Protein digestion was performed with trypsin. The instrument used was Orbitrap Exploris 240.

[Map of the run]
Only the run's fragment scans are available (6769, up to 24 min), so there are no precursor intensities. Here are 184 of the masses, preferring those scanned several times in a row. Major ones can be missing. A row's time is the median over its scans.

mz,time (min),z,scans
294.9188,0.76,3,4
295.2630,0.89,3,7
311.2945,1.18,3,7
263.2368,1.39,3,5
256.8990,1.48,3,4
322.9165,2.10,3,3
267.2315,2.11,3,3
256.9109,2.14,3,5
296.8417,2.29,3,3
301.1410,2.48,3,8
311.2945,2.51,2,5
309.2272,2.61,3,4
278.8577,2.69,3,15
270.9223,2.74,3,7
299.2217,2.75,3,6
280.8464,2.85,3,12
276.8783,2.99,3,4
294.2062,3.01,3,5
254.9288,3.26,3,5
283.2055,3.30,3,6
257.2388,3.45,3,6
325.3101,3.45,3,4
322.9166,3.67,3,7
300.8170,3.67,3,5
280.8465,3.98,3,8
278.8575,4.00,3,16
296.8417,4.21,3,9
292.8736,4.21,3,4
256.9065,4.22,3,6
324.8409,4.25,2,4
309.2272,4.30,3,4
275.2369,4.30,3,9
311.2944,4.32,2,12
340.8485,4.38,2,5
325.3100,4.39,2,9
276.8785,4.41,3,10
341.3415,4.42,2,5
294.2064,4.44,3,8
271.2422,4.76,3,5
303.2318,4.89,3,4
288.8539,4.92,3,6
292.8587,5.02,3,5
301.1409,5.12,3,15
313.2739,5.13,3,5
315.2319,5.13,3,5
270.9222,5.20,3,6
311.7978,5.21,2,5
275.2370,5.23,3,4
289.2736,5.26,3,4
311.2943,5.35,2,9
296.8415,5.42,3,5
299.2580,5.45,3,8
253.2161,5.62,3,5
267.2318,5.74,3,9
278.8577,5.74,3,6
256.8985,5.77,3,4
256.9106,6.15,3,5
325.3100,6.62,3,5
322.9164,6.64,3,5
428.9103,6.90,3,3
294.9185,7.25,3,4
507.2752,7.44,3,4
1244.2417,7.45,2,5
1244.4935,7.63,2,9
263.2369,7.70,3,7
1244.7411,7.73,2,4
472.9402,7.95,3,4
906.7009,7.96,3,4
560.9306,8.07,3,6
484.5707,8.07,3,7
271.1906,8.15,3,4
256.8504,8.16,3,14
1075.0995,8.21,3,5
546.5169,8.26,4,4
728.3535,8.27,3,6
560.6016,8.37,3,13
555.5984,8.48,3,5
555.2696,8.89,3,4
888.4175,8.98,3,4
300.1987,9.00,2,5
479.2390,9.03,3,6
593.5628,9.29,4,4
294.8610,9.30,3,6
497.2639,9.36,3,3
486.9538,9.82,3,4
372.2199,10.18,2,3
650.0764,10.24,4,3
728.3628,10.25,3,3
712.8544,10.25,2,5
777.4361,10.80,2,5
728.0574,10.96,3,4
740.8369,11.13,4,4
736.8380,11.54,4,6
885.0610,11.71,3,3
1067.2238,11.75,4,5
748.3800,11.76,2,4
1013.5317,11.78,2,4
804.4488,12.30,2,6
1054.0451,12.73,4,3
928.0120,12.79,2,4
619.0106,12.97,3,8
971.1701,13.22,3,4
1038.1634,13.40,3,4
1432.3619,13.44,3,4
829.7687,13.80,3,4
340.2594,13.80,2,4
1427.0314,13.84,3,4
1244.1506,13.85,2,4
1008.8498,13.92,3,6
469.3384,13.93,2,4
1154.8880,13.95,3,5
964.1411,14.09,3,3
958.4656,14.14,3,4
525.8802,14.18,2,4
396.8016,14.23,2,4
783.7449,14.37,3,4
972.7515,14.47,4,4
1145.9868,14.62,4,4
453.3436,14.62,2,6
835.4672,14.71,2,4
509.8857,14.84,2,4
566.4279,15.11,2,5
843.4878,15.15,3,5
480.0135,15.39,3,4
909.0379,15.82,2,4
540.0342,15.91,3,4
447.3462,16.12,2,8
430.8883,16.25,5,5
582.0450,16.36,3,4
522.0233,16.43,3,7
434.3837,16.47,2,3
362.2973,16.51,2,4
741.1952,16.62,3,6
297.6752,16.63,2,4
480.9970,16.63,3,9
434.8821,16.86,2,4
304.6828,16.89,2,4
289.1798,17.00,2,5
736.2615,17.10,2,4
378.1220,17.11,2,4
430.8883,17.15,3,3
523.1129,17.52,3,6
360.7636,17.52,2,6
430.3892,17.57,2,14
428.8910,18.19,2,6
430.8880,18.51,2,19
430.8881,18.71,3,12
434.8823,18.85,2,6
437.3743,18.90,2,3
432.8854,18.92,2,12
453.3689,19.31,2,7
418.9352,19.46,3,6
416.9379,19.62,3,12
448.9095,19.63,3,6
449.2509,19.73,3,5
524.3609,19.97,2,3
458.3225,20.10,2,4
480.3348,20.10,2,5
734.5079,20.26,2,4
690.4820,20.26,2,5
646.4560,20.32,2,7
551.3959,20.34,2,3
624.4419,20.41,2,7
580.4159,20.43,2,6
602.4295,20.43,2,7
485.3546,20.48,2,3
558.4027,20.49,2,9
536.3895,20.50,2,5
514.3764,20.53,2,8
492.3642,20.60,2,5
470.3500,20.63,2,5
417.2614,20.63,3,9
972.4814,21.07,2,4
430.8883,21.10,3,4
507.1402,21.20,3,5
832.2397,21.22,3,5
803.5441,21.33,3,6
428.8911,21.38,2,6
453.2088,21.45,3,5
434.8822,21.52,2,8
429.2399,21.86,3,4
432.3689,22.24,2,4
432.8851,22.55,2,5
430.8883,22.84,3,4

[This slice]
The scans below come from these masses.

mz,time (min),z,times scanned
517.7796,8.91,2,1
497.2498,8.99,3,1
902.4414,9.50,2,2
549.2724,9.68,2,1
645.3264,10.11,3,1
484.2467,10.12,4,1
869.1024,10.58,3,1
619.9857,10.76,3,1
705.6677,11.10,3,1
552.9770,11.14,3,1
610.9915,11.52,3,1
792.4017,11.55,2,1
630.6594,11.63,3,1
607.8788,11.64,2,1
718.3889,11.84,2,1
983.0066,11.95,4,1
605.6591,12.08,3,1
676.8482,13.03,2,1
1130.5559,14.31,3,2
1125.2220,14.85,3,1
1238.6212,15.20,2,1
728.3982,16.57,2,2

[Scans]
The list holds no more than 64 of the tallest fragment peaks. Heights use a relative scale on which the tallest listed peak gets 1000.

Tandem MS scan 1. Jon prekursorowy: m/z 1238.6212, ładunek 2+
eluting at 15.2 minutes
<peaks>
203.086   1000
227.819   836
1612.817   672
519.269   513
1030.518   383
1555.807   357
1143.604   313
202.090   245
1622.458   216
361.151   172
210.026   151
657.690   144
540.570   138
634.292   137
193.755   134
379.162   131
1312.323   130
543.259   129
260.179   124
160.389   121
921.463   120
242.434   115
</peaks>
Suggested sequence: SGSFVWSLGPSLDIPLWDWGTR
Est. probability: 0.90
Annotation:
y14: 1612.82
y4: 519.27
y8: 1030.52
y13: 1555.81
y9: 1143.60
b4-H2O: 361.15
y5: 634.29
b4: 379.16
b9: 921.46

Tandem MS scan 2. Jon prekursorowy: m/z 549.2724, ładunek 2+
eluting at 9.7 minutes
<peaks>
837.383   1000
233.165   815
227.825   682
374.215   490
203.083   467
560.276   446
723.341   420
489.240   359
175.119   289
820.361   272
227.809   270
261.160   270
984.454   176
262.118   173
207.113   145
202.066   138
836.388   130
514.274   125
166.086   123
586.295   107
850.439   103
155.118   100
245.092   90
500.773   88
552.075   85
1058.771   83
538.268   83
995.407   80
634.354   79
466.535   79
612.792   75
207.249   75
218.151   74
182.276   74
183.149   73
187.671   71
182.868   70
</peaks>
Suggested sequence: LFNYADAQR
Est. probability: 0.99
Annotation:
y7: 837.38
a2: 233.17
y3: 374.22
y5: 560.28
y6: 723.34
y4: 489.24
y1: 175.12
y7-NH3: 820.36
b2: 261.16
y8: 984.45
internal FN: 262.12
b4: 538.27

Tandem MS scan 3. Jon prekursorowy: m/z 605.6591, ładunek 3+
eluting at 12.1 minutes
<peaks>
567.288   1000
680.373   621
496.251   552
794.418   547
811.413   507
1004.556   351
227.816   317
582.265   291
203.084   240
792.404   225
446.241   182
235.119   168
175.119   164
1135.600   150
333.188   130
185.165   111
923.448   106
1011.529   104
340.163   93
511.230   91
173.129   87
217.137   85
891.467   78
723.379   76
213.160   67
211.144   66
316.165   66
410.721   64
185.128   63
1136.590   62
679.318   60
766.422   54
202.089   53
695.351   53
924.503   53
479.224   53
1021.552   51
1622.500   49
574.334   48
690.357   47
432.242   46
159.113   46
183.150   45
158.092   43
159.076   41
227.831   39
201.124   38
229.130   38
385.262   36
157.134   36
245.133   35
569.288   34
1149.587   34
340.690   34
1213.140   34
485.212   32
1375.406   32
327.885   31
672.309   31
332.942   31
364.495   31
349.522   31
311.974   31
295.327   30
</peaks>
Suggested sequence: LVPHFEAPIMLAYSAR
Est. probability: 0.99
Annotation:
y5: 567.29
y6: 680.37
y4: 496.25
b7: 794.42
y7: 811.41
b9: 1004.56
internal PHFEA: 582.27
b8 2+: 446.24
internal PH: 235.12
y1: 175.12
b10: 1135.60
y3: 333.19
a2: 185.17
internal PHFE: 511.23
internal IM-CO: 217.14
b8: 891.47
b6: 723.38
b2: 213.16
internal PI: 211.14
y3-NH3: 316.17
internal LA: 185.13
internal PHFEAP: 679.32
a7: 766.42
y8: 924.50
y4-NH3: 479.22
y9: 1021.55
internal PI-CO: 183.15
y1-NH3: 158.09
internal SA: 159.08
y2-NH3: 229.13
internal LA-CO: 157.13
internal IM: 245.13
y6 2+: 340.69
internal HFEA: 485.21

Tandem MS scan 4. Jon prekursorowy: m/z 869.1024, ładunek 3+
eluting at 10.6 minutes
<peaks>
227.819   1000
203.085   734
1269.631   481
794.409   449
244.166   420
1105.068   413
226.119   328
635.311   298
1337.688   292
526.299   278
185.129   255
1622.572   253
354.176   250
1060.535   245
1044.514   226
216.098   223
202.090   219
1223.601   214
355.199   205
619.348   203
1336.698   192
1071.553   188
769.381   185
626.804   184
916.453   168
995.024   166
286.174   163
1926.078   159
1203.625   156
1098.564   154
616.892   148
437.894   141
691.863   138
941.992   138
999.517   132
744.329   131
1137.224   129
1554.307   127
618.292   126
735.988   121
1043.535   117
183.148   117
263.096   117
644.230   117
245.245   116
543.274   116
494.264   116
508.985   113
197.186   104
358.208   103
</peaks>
Suggested sequence: LATEQPEKYYLPQQFENPANPK
Est. probability: 0.99
Annotation:
y11: 1269.63
internal PEKYYL: 794.41
y2: 244.17
y11 2+: 635.31
y5: 526.30
b2: 185.13
internal PQQ: 354.18
b9: 1060.54
y9: 1044.51
b10: 1223.60
internal PEK: 355.20
b11: 1336.70
b7: 769.38
y11-NH3 2+: 626.80
y8: 916.45
b3: 286.17
y12 2+: 691.86
internal PQQFEN: 744.33
b5: 543.27
y3: 358.21

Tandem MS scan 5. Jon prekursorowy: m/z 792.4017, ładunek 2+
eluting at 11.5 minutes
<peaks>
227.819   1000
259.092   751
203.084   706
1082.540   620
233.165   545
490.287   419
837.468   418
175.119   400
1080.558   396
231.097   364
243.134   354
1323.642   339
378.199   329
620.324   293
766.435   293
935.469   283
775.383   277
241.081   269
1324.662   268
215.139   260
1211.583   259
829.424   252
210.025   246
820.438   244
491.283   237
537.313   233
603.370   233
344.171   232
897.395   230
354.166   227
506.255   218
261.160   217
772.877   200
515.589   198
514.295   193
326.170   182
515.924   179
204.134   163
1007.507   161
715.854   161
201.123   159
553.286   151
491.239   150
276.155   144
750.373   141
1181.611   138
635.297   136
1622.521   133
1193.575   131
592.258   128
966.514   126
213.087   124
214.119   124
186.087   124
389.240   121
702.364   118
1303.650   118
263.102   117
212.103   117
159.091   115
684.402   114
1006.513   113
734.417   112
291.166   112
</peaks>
Suggested sequence: LFDQNEAYLTLEK
Est. probability: 0.99
Annotation:
a2: 233.17
y4: 490.29
y7: 837.47
y9: 1080.56
y11: 1323.64
internal YLT: 378.20
y6: 766.44
y7-NH3: 820.44
internal YLTL: 491.28
y5: 603.37
b2: 261.16
y2: 276.16
y8: 966.51
y3: 389.24

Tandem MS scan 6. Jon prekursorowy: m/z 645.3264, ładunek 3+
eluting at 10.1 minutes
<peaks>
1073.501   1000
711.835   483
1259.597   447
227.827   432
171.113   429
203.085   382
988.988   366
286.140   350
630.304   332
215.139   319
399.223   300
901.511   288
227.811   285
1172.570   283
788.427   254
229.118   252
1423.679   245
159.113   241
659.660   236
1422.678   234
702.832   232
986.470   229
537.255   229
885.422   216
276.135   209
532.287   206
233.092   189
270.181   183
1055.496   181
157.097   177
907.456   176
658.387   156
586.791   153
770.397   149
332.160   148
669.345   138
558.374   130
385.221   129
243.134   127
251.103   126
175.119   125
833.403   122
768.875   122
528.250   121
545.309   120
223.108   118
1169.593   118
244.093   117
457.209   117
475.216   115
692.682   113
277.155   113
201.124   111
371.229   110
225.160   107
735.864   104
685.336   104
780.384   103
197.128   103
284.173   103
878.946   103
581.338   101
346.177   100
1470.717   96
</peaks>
Suggested sequence: LGVEIYSVSTDTHFTHK
Est. probability: 0.99
Annotation:
y9: 1073.50
y12 2+: 711.84
y11: 1259.60
b2: 171.11
internal GVE: 286.14
y11 2+: 630.30
internal EI-CO: 215.14
b4: 399.22
y10: 1172.57
internal VE: 229.12
y12 isotope: 1423.68
y12: 1422.68
y12-H2O 2+: 702.83
y8: 986.47
y9 2+: 537.26
y7: 885.42
y4: 532.29
internal YS-H2O: 233.09
b3: 270.18
y9-H2O: 1055.50
internal GV: 157.10
y10 2+: 586.79
y6: 770.40
y5: 669.35
y3: 385.22
internal EI: 243.13
internal YS: 251.10
y9-H2O 2+: 528.25
internal YS-CO: 223.11
internal IY: 277.16
internal VE-CO: 201.12
a4: 371.23
y2: 284.17

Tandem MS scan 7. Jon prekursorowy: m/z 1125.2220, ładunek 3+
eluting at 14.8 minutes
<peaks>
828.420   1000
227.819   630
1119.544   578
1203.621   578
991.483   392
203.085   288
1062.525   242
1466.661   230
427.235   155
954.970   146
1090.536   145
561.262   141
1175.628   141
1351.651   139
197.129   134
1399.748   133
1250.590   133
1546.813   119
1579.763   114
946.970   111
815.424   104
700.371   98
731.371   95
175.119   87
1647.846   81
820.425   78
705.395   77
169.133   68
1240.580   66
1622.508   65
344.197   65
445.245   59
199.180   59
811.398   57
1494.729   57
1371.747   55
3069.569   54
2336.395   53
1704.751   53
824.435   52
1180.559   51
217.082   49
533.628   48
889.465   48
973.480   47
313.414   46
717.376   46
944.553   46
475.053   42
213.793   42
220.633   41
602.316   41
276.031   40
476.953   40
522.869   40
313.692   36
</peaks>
Suggested sequence: LLDMAERFNLPVFTFIDTMGAYPGIGAEER
Est. probability: 0.99
Annotation:
y8: 828.42
y11: 1119.54
b10: 1203.62
y9: 991.48
internal MA: 203.09
y10: 1062.53
y14: 1466.66
b9: 1090.54
y5: 561.26
a10: 1175.63
y13: 1351.65
internal PV: 197.13
b12: 1399.75
y12: 1250.59
b13: 1546.81
y15: 1579.76
b14-H2O 2+: 815.42
b12 2+: 700.37
y7: 731.37
y1: 175.12
b14: 1647.85
internal PVFTFI: 705.40
internal PV-CO: 169.13
internal PVF: 344.20
internal PVFT: 445.25
a2: 199.18
a12: 1371.75
b14 2+: 824.44
internal DT: 217.08
b15-NH3 2+: 889.47
y9-H2O: 973.48
b10 2+: 602.32

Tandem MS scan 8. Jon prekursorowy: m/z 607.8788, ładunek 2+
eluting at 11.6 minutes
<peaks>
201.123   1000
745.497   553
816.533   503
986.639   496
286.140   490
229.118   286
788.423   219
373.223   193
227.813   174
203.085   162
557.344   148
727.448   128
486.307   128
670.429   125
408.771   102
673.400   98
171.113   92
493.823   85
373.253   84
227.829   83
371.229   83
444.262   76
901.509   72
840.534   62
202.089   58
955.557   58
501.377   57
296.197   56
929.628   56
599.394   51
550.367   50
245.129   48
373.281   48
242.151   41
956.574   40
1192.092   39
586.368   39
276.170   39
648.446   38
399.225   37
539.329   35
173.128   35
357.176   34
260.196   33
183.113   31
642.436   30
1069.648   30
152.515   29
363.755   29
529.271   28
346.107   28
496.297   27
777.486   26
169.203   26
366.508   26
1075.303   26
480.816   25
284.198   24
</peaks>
Suggested sequence: DIGIAPFKIIK
Est. probability: 0.99
Annotation:
a2: 201.12
y6: 745.50
y7: 816.53
y9: 986.64
b3: 286.14
b2: 229.12
internal PFK: 373.22
internal PFKI: 486.31
y7 2+: 408.77
internal IG: 171.11
y9 2+: 493.82
y6 2+: 373.25
a4: 371.23
internal APFK: 444.26
b9: 955.56
y4: 501.38
internal PFKII: 599.39
y10 2+: 550.37
internal PF: 245.13
y3: 373.28
internal GIA: 242.15
internal FK: 276.17
y5: 648.45
b4: 399.23
y2: 260.20
internal IGI: 284.20

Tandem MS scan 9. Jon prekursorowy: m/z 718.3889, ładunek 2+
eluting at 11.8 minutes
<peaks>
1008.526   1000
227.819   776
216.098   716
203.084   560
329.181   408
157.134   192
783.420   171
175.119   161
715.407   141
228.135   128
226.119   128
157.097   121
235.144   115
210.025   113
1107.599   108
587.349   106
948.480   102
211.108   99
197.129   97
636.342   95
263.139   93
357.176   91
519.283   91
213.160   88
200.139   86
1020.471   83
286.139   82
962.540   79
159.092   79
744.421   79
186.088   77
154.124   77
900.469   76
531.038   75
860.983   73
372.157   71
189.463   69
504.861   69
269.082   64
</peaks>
Suggested sequence: TNIVPQFGVGTFR
Est. probability: 0.99
Annotation:
y9: 1008.53
b2: 216.10
b3: 329.18
y7: 783.42
y1: 175.12
y10: 1107.60
y6: 636.34

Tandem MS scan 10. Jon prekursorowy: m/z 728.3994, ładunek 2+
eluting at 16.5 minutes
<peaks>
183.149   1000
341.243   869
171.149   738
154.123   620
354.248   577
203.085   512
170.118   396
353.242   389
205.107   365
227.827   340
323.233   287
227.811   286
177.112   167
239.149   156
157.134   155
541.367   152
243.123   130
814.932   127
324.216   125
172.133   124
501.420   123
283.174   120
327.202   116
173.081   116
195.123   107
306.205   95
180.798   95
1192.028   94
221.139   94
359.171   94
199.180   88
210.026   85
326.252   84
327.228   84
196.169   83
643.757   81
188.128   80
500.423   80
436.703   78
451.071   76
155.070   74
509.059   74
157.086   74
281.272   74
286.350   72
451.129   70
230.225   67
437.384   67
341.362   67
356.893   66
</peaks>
Suggested sequence: none found

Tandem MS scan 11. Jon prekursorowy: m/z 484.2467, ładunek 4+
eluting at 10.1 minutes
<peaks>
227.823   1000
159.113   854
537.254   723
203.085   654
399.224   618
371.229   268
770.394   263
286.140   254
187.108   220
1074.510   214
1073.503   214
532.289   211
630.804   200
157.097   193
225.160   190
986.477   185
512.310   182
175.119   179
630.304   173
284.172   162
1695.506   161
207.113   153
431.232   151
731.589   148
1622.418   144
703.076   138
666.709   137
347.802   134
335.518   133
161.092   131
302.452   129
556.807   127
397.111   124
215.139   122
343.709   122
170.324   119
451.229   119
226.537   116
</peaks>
Same neutral mass as scan 6, at another charge and at about the same time. Shared peaks include scan 6's b4, y2, y4, y6, y8, y9, y9 2+ and y11 2+.
Suggested sequence: LGVEIYSVSTDTHFTHK
Est. probability: 0.99
Annotation:
y9 2+: 537.25
b4: 399.22
a4: 371.23
y6: 770.39
internal GVE: 286.14
y9 isotope: 1074.51
y9: 1073.50
y4: 532.29
y11 2+ isotope: 630.80
y8: 986.48
b5: 512.31
y11 2+: 630.30
y2: 284.17

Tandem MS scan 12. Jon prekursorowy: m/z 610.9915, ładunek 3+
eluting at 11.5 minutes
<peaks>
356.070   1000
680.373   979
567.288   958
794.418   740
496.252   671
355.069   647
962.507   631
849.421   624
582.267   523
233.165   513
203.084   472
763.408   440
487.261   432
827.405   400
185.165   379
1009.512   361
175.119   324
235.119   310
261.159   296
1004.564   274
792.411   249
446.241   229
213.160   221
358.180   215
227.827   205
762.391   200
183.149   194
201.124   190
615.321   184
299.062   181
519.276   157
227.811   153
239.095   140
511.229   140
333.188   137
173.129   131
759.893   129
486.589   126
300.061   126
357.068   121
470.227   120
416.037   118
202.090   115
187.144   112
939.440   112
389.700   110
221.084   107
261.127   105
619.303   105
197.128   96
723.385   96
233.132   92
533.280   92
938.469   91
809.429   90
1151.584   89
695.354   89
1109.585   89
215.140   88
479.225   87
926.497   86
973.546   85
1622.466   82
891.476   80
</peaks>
Relative to scan 3, this peptide measures about 16.00 Da heavier. Shared peaks include that scan's b8, b8 2+, b9, y1, y3, y4, y5 and y6. Moved by the same mass: scan 3's b10 to 1151.58, y7 to 827.41.
Suggested sequence: LVPHFEAPIM[Oxidation]LAYSAR
Est. probability: 0.99
Annotation:
y6: 680.37
y5: 567.29
b7: 794.42
y4: 496.25
internal PHFEA: 582.27
y7-CH4SO: 763.41
y7: 827.41
a2: 185.17
y1: 175.12
b9: 1004.56
b8 2+: 446.24
b2: 213.16
internal PIM[Oxidation]: 358.18
y9 2+: 519.28
internal PHFE: 511.23
y3: 333.19
b6: 723.39
b10: 1151.58
y4-NH3: 479.23
y9-CH4SO: 973.55
b8: 891.48

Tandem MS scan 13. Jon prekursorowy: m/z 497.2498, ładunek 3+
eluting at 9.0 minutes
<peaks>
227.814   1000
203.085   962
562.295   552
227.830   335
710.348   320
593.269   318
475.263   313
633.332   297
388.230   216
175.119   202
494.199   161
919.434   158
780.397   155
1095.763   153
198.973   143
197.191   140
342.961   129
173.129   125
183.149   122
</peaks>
Suggested sequence: SEHASVVFASSGVGR
Est. probability: 0.90
Annotation:
y6: 562.30
b7: 710.35
b6-H2O: 593.27
y5: 475.26
y7: 633.33
y4: 388.23
y1: 175.12
b5-H2O: 494.20
y8: 780.40

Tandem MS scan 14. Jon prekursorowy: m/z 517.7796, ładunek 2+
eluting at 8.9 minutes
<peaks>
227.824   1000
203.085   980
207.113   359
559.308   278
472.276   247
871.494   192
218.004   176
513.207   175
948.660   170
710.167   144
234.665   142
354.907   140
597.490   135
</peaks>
Suggested sequence: YAQLSPEVK
Est. probability: 0.90
Annotation:
a2: 207.11
y5: 559.31
y4: 472.28
y8: 871.49

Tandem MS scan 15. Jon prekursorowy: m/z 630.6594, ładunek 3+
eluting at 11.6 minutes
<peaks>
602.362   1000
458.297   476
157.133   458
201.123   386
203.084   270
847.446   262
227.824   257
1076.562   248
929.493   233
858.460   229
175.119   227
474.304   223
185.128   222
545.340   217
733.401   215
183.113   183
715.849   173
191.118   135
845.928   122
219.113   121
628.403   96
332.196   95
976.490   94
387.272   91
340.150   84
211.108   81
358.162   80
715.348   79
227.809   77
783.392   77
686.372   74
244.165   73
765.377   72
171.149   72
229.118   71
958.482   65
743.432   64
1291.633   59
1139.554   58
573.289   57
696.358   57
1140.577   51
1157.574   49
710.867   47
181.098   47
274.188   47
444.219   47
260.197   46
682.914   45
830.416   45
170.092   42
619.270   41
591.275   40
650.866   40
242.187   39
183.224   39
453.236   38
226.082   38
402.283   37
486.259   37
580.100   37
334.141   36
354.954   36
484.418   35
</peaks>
Suggested sequence: EVELKDSLENMGASLVR
Est. probability: 0.99
Annotation:
y6: 602.36
a2: 201.12
y8: 847.45
y1: 175.12
y4: 474.30
y5: 545.34
y7: 733.40
y9: 976.49
y3: 387.27
b3-H2O: 340.15
b2-H2O: 211.11
b3: 358.16
b7-H2O: 783.39
b2: 229.12
y9-H2O: 958.48
y12: 1291.63
b10-H2O: 1139.55
b6-H2O: 696.36
b10: 1157.57
y2: 274.19
y8-NH3: 830.42
internal LK: 242.19
b4-H2O: 453.24
internal ELKD: 486.26

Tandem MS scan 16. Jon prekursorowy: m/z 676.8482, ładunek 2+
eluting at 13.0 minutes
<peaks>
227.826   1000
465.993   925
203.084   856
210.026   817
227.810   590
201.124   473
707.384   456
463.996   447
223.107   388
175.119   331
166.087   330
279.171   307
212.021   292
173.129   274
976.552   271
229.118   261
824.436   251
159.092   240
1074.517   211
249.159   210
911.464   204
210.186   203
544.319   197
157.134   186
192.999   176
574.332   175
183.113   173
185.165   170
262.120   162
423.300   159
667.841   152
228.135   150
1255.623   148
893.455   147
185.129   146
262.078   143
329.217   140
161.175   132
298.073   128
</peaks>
Suggested sequence: SYKAGFGISYLF
Est. probability: 0.90
Annotation:
a2: 223.11
y1: 166.09
y2: 279.17
b8: 824.44
b9: 911.46
precursor-H2O 2+: 667.84
b9-H2O: 893.46

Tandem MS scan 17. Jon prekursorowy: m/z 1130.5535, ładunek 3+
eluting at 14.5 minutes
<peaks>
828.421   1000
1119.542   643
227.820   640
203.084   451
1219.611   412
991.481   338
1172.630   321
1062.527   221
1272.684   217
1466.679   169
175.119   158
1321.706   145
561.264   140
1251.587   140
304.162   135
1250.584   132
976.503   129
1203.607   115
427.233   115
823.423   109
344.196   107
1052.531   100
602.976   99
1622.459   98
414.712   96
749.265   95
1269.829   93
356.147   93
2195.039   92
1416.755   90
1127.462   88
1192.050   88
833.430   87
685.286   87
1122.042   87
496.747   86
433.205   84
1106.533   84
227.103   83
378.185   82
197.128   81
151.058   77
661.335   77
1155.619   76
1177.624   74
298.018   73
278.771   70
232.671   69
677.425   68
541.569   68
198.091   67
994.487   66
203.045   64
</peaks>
Against scan 7, the neutral mass is about 15.99 Da heavier. Recurring here: scan 7's y1, y5, y8, y9, y10, y11, y12 and y14. Shifted by that mass: that scan's b9 to 1106.53, b10 to 1219.61.
Suggested sequence: LLDM[Oxidation]AERFNLPVFTFIDTMGAYPGIGAEER
Est. probability: 0.90
Annotation:
y8: 828.42
y11: 1119.54
b10: 1219.61
y9: 991.48
y10: 1062.53
y14: 1466.68
y1: 175.12
y5: 561.26
y12 isotope: 1251.59
y2: 304.16
y12: 1250.58
b14-H2O 2+: 823.42
internal PVF: 344.20
y8 2+: 414.71
b8 2+: 496.75
y3: 433.21
b9: 1106.53
internal PV: 197.13
b10-CH4SO: 1155.62

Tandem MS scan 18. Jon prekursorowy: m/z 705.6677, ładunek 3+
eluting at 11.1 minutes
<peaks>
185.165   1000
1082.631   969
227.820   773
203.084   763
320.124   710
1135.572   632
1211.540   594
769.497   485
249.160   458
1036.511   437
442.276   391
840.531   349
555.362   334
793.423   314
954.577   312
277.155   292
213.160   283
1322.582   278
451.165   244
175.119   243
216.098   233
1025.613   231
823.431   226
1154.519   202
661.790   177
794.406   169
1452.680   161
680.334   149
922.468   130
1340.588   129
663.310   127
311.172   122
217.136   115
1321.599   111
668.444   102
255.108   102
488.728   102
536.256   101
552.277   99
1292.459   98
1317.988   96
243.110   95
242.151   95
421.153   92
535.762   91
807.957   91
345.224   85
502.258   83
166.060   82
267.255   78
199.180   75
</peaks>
Suggested sequence: VIDGFMIQGGGMDENFKEK
Est. probability: 0.90
Annotation:
a2: 185.17
internal DGF: 320.12
y11: 1211.54
b2: 213.16
y12-NH3: 1322.58
internal DGFM: 451.17
y10: 1154.52
y12-NH3 2+: 661.79
y6: 794.41
y13: 1452.68
b13: 1321.60
internal QGG: 243.11

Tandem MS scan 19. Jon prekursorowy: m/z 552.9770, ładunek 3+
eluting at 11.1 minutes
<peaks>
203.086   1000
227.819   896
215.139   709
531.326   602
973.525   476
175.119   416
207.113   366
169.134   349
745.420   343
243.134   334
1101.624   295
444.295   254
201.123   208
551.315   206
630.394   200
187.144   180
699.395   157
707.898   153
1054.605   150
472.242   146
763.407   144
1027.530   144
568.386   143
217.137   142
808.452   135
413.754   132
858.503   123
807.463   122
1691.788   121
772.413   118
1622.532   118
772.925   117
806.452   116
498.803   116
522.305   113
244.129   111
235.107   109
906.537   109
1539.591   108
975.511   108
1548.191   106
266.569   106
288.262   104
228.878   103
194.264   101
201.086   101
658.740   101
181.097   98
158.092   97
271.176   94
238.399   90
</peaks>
Suggested sequence: unassigned

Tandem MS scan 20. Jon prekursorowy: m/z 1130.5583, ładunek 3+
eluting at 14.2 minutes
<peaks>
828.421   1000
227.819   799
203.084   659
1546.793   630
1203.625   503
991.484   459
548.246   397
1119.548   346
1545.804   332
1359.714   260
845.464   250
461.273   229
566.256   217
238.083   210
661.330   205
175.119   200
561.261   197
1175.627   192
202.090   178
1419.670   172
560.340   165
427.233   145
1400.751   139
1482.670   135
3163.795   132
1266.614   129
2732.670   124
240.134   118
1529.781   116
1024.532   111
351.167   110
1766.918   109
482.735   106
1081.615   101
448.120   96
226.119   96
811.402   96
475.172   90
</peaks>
Same precursor as scan 17 and at about the same time. A modification may sit on another residue here, which would move the fragments between the two sites. The peaks in common include scan 17's y1, y5, y8, y9 and y11.
Suggested sequence: LLDMAERFNLPVFTFIDTM[Oxidation]GAYPGIGAEER
Est. probability: 0.90
Annotation:
y8: 828.42
b13: 1546.79
b10: 1203.63
y9: 991.48
y11: 1119.55
y1: 175.12
y5: 561.26
a10: 1175.63
y14: 1482.67
b13-NH3: 1529.78
b7-H2O: 811.40

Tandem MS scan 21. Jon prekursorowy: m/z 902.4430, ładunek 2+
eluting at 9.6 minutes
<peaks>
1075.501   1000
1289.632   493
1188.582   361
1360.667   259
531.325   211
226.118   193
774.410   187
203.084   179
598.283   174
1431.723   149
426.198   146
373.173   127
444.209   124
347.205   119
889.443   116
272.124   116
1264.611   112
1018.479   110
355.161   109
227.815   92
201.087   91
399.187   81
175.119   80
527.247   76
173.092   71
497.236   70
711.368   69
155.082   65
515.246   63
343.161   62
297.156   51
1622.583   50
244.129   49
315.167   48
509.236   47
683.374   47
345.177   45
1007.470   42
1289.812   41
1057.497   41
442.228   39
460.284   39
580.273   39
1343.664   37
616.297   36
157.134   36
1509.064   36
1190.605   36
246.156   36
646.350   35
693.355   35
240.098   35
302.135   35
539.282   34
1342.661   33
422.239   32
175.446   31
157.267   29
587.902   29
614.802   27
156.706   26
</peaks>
Suggested sequence: ATAEAATIGEDQDAITAR
Est. probability: 0.99
Annotation:
y10: 1075.50
y12: 1289.63
y11: 1188.58
y13: 1360.67
y5: 531.33
b3-H2O: 226.12
y7: 774.41
b7-H2O: 598.28
b5-H2O: 426.20
b4: 373.17
b5: 444.21
y3: 347.21
y8: 889.44
internal AEA: 272.12
y9: 1018.48
b4-H2O: 355.16
internal AE: 201.09
y1: 175.12
b2: 173.09
b6-H2O: 497.24
b8-H2O: 711.37
b2-H2O: 155.08
b6: 515.25
internal AEAA: 343.16
b3: 244.13
a4: 345.18
y10-H2O: 1057.50
y4: 460.28
y13-H2O isotope: 1343.66
b7: 616.30
y2: 246.16
y6: 646.35
internal TAE: 302.14
y13-H2O: 1342.66

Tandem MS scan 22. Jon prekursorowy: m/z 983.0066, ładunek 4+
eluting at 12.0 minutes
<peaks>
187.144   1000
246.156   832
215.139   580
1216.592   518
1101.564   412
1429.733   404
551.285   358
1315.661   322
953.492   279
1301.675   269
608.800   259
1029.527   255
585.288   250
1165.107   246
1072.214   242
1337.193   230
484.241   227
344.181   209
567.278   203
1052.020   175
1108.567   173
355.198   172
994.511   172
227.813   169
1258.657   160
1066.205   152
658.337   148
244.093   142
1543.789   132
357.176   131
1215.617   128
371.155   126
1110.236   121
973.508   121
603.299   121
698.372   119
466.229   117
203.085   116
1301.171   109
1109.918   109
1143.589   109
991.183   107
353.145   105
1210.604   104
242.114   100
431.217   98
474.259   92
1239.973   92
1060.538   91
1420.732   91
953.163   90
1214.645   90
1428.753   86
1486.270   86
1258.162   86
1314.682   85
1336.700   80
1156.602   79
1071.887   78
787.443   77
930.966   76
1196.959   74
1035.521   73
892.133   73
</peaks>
Suggested sequence: TLESATIQDLGQASSVIIDKDNTTIVNGAGEKANIDAR
Est. probability: 0.90
Annotation:
a2: 187.14
y2: 246.16
b2: 215.14
y11: 1101.56
y11 2+: 551.29
y28 3+ isotope: 953.49
y25 2+ isotope: 1301.68
b6-H2O: 585.29
y31 3+ isotope: 1072.21
y26 2+ isotope: 1337.19
b5-H2O: 484.24
b3: 344.18
internal QD: 244.09
internal IQD: 357.18
y12: 1215.62
y9: 973.51
b6: 603.30
b7-H2O: 698.37
y25 2+: 1301.17
b4: 431.22
y28-NH3 2+: 1420.73
y28 3+: 953.16
y13: 1314.68
y26 2+: 1336.70
y31 3+: 1071.89
y7: 787.44

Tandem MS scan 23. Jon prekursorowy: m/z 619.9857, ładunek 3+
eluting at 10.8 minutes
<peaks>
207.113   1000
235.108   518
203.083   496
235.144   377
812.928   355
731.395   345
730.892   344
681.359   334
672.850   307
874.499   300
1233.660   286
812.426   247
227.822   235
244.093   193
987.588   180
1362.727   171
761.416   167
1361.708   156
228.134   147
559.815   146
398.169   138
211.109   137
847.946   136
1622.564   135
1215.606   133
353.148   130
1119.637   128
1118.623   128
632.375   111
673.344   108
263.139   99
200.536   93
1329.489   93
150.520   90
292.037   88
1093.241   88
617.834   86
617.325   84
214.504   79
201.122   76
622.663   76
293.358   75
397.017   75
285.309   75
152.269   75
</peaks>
Suggested sequence: YAYVQDMIIERETVK
Est. probability: 0.99
Annotation:
a2: 207.11
b2: 235.11
internal YV-CO: 235.14
y13 2+ isotope: 812.93
y12 2+ isotope: 731.40
y12 2+: 730.89
y11 2+: 681.36
y11-NH3 2+: 672.85
y7: 874.50
y10: 1233.66
y13 2+: 812.43
internal QD: 244.09
y8: 987.59
y6: 761.42
y11: 1361.71
internal VQ: 228.13
y9 2+: 559.82
b3: 398.17
y14 2+: 847.95
y9: 1118.62
y5: 632.38
internal YV: 263.14
y10 2+: 617.33
internal TV: 201.12

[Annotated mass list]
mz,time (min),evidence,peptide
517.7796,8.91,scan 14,YAQLSPEVK
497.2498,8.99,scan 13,SEHASVVFASSGVGR
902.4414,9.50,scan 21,ATAEAATIGEDQDAITAR
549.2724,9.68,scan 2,LFNYADAQR
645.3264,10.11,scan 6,LGVEIYSVSTDTHFTHK
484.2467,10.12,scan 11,LGVEIYSVSTDTHFTHK
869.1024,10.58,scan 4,LATEQPEKYYLPQQFENPANPK
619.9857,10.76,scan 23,YAYVQDMIIERETVK
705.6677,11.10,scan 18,VIDGFMIQGGGMDENFKEK
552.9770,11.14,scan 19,no label
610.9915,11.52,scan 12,LVPHFEAPIM[Oxidation]LAYSAR
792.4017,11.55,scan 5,LFDQNEAYLTLEK
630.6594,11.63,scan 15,EVELKDSLENMGASLVR
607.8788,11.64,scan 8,DIGIAPFKIIK
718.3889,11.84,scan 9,TNIVPQFGVGTFR
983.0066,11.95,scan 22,TLESATIQDLGQASSVIIDKDNTTIVNGAGEKANIDAR
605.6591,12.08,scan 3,LVPHFEAPIMLAYSAR
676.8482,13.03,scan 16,SYKAGFGISYLF
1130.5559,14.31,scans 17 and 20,LLDM[Oxidation]AERFNLPVFTFIDTMGAYPGIGAEER
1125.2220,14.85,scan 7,LLDMAERFNLPVFTFIDTMGAYPGIGAEER
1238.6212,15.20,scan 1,SGSFVWSLGPSLDIPLWDWGTR
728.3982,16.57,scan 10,"probably a PEG-type polymer or detergent, in a series with steps of C2H4O"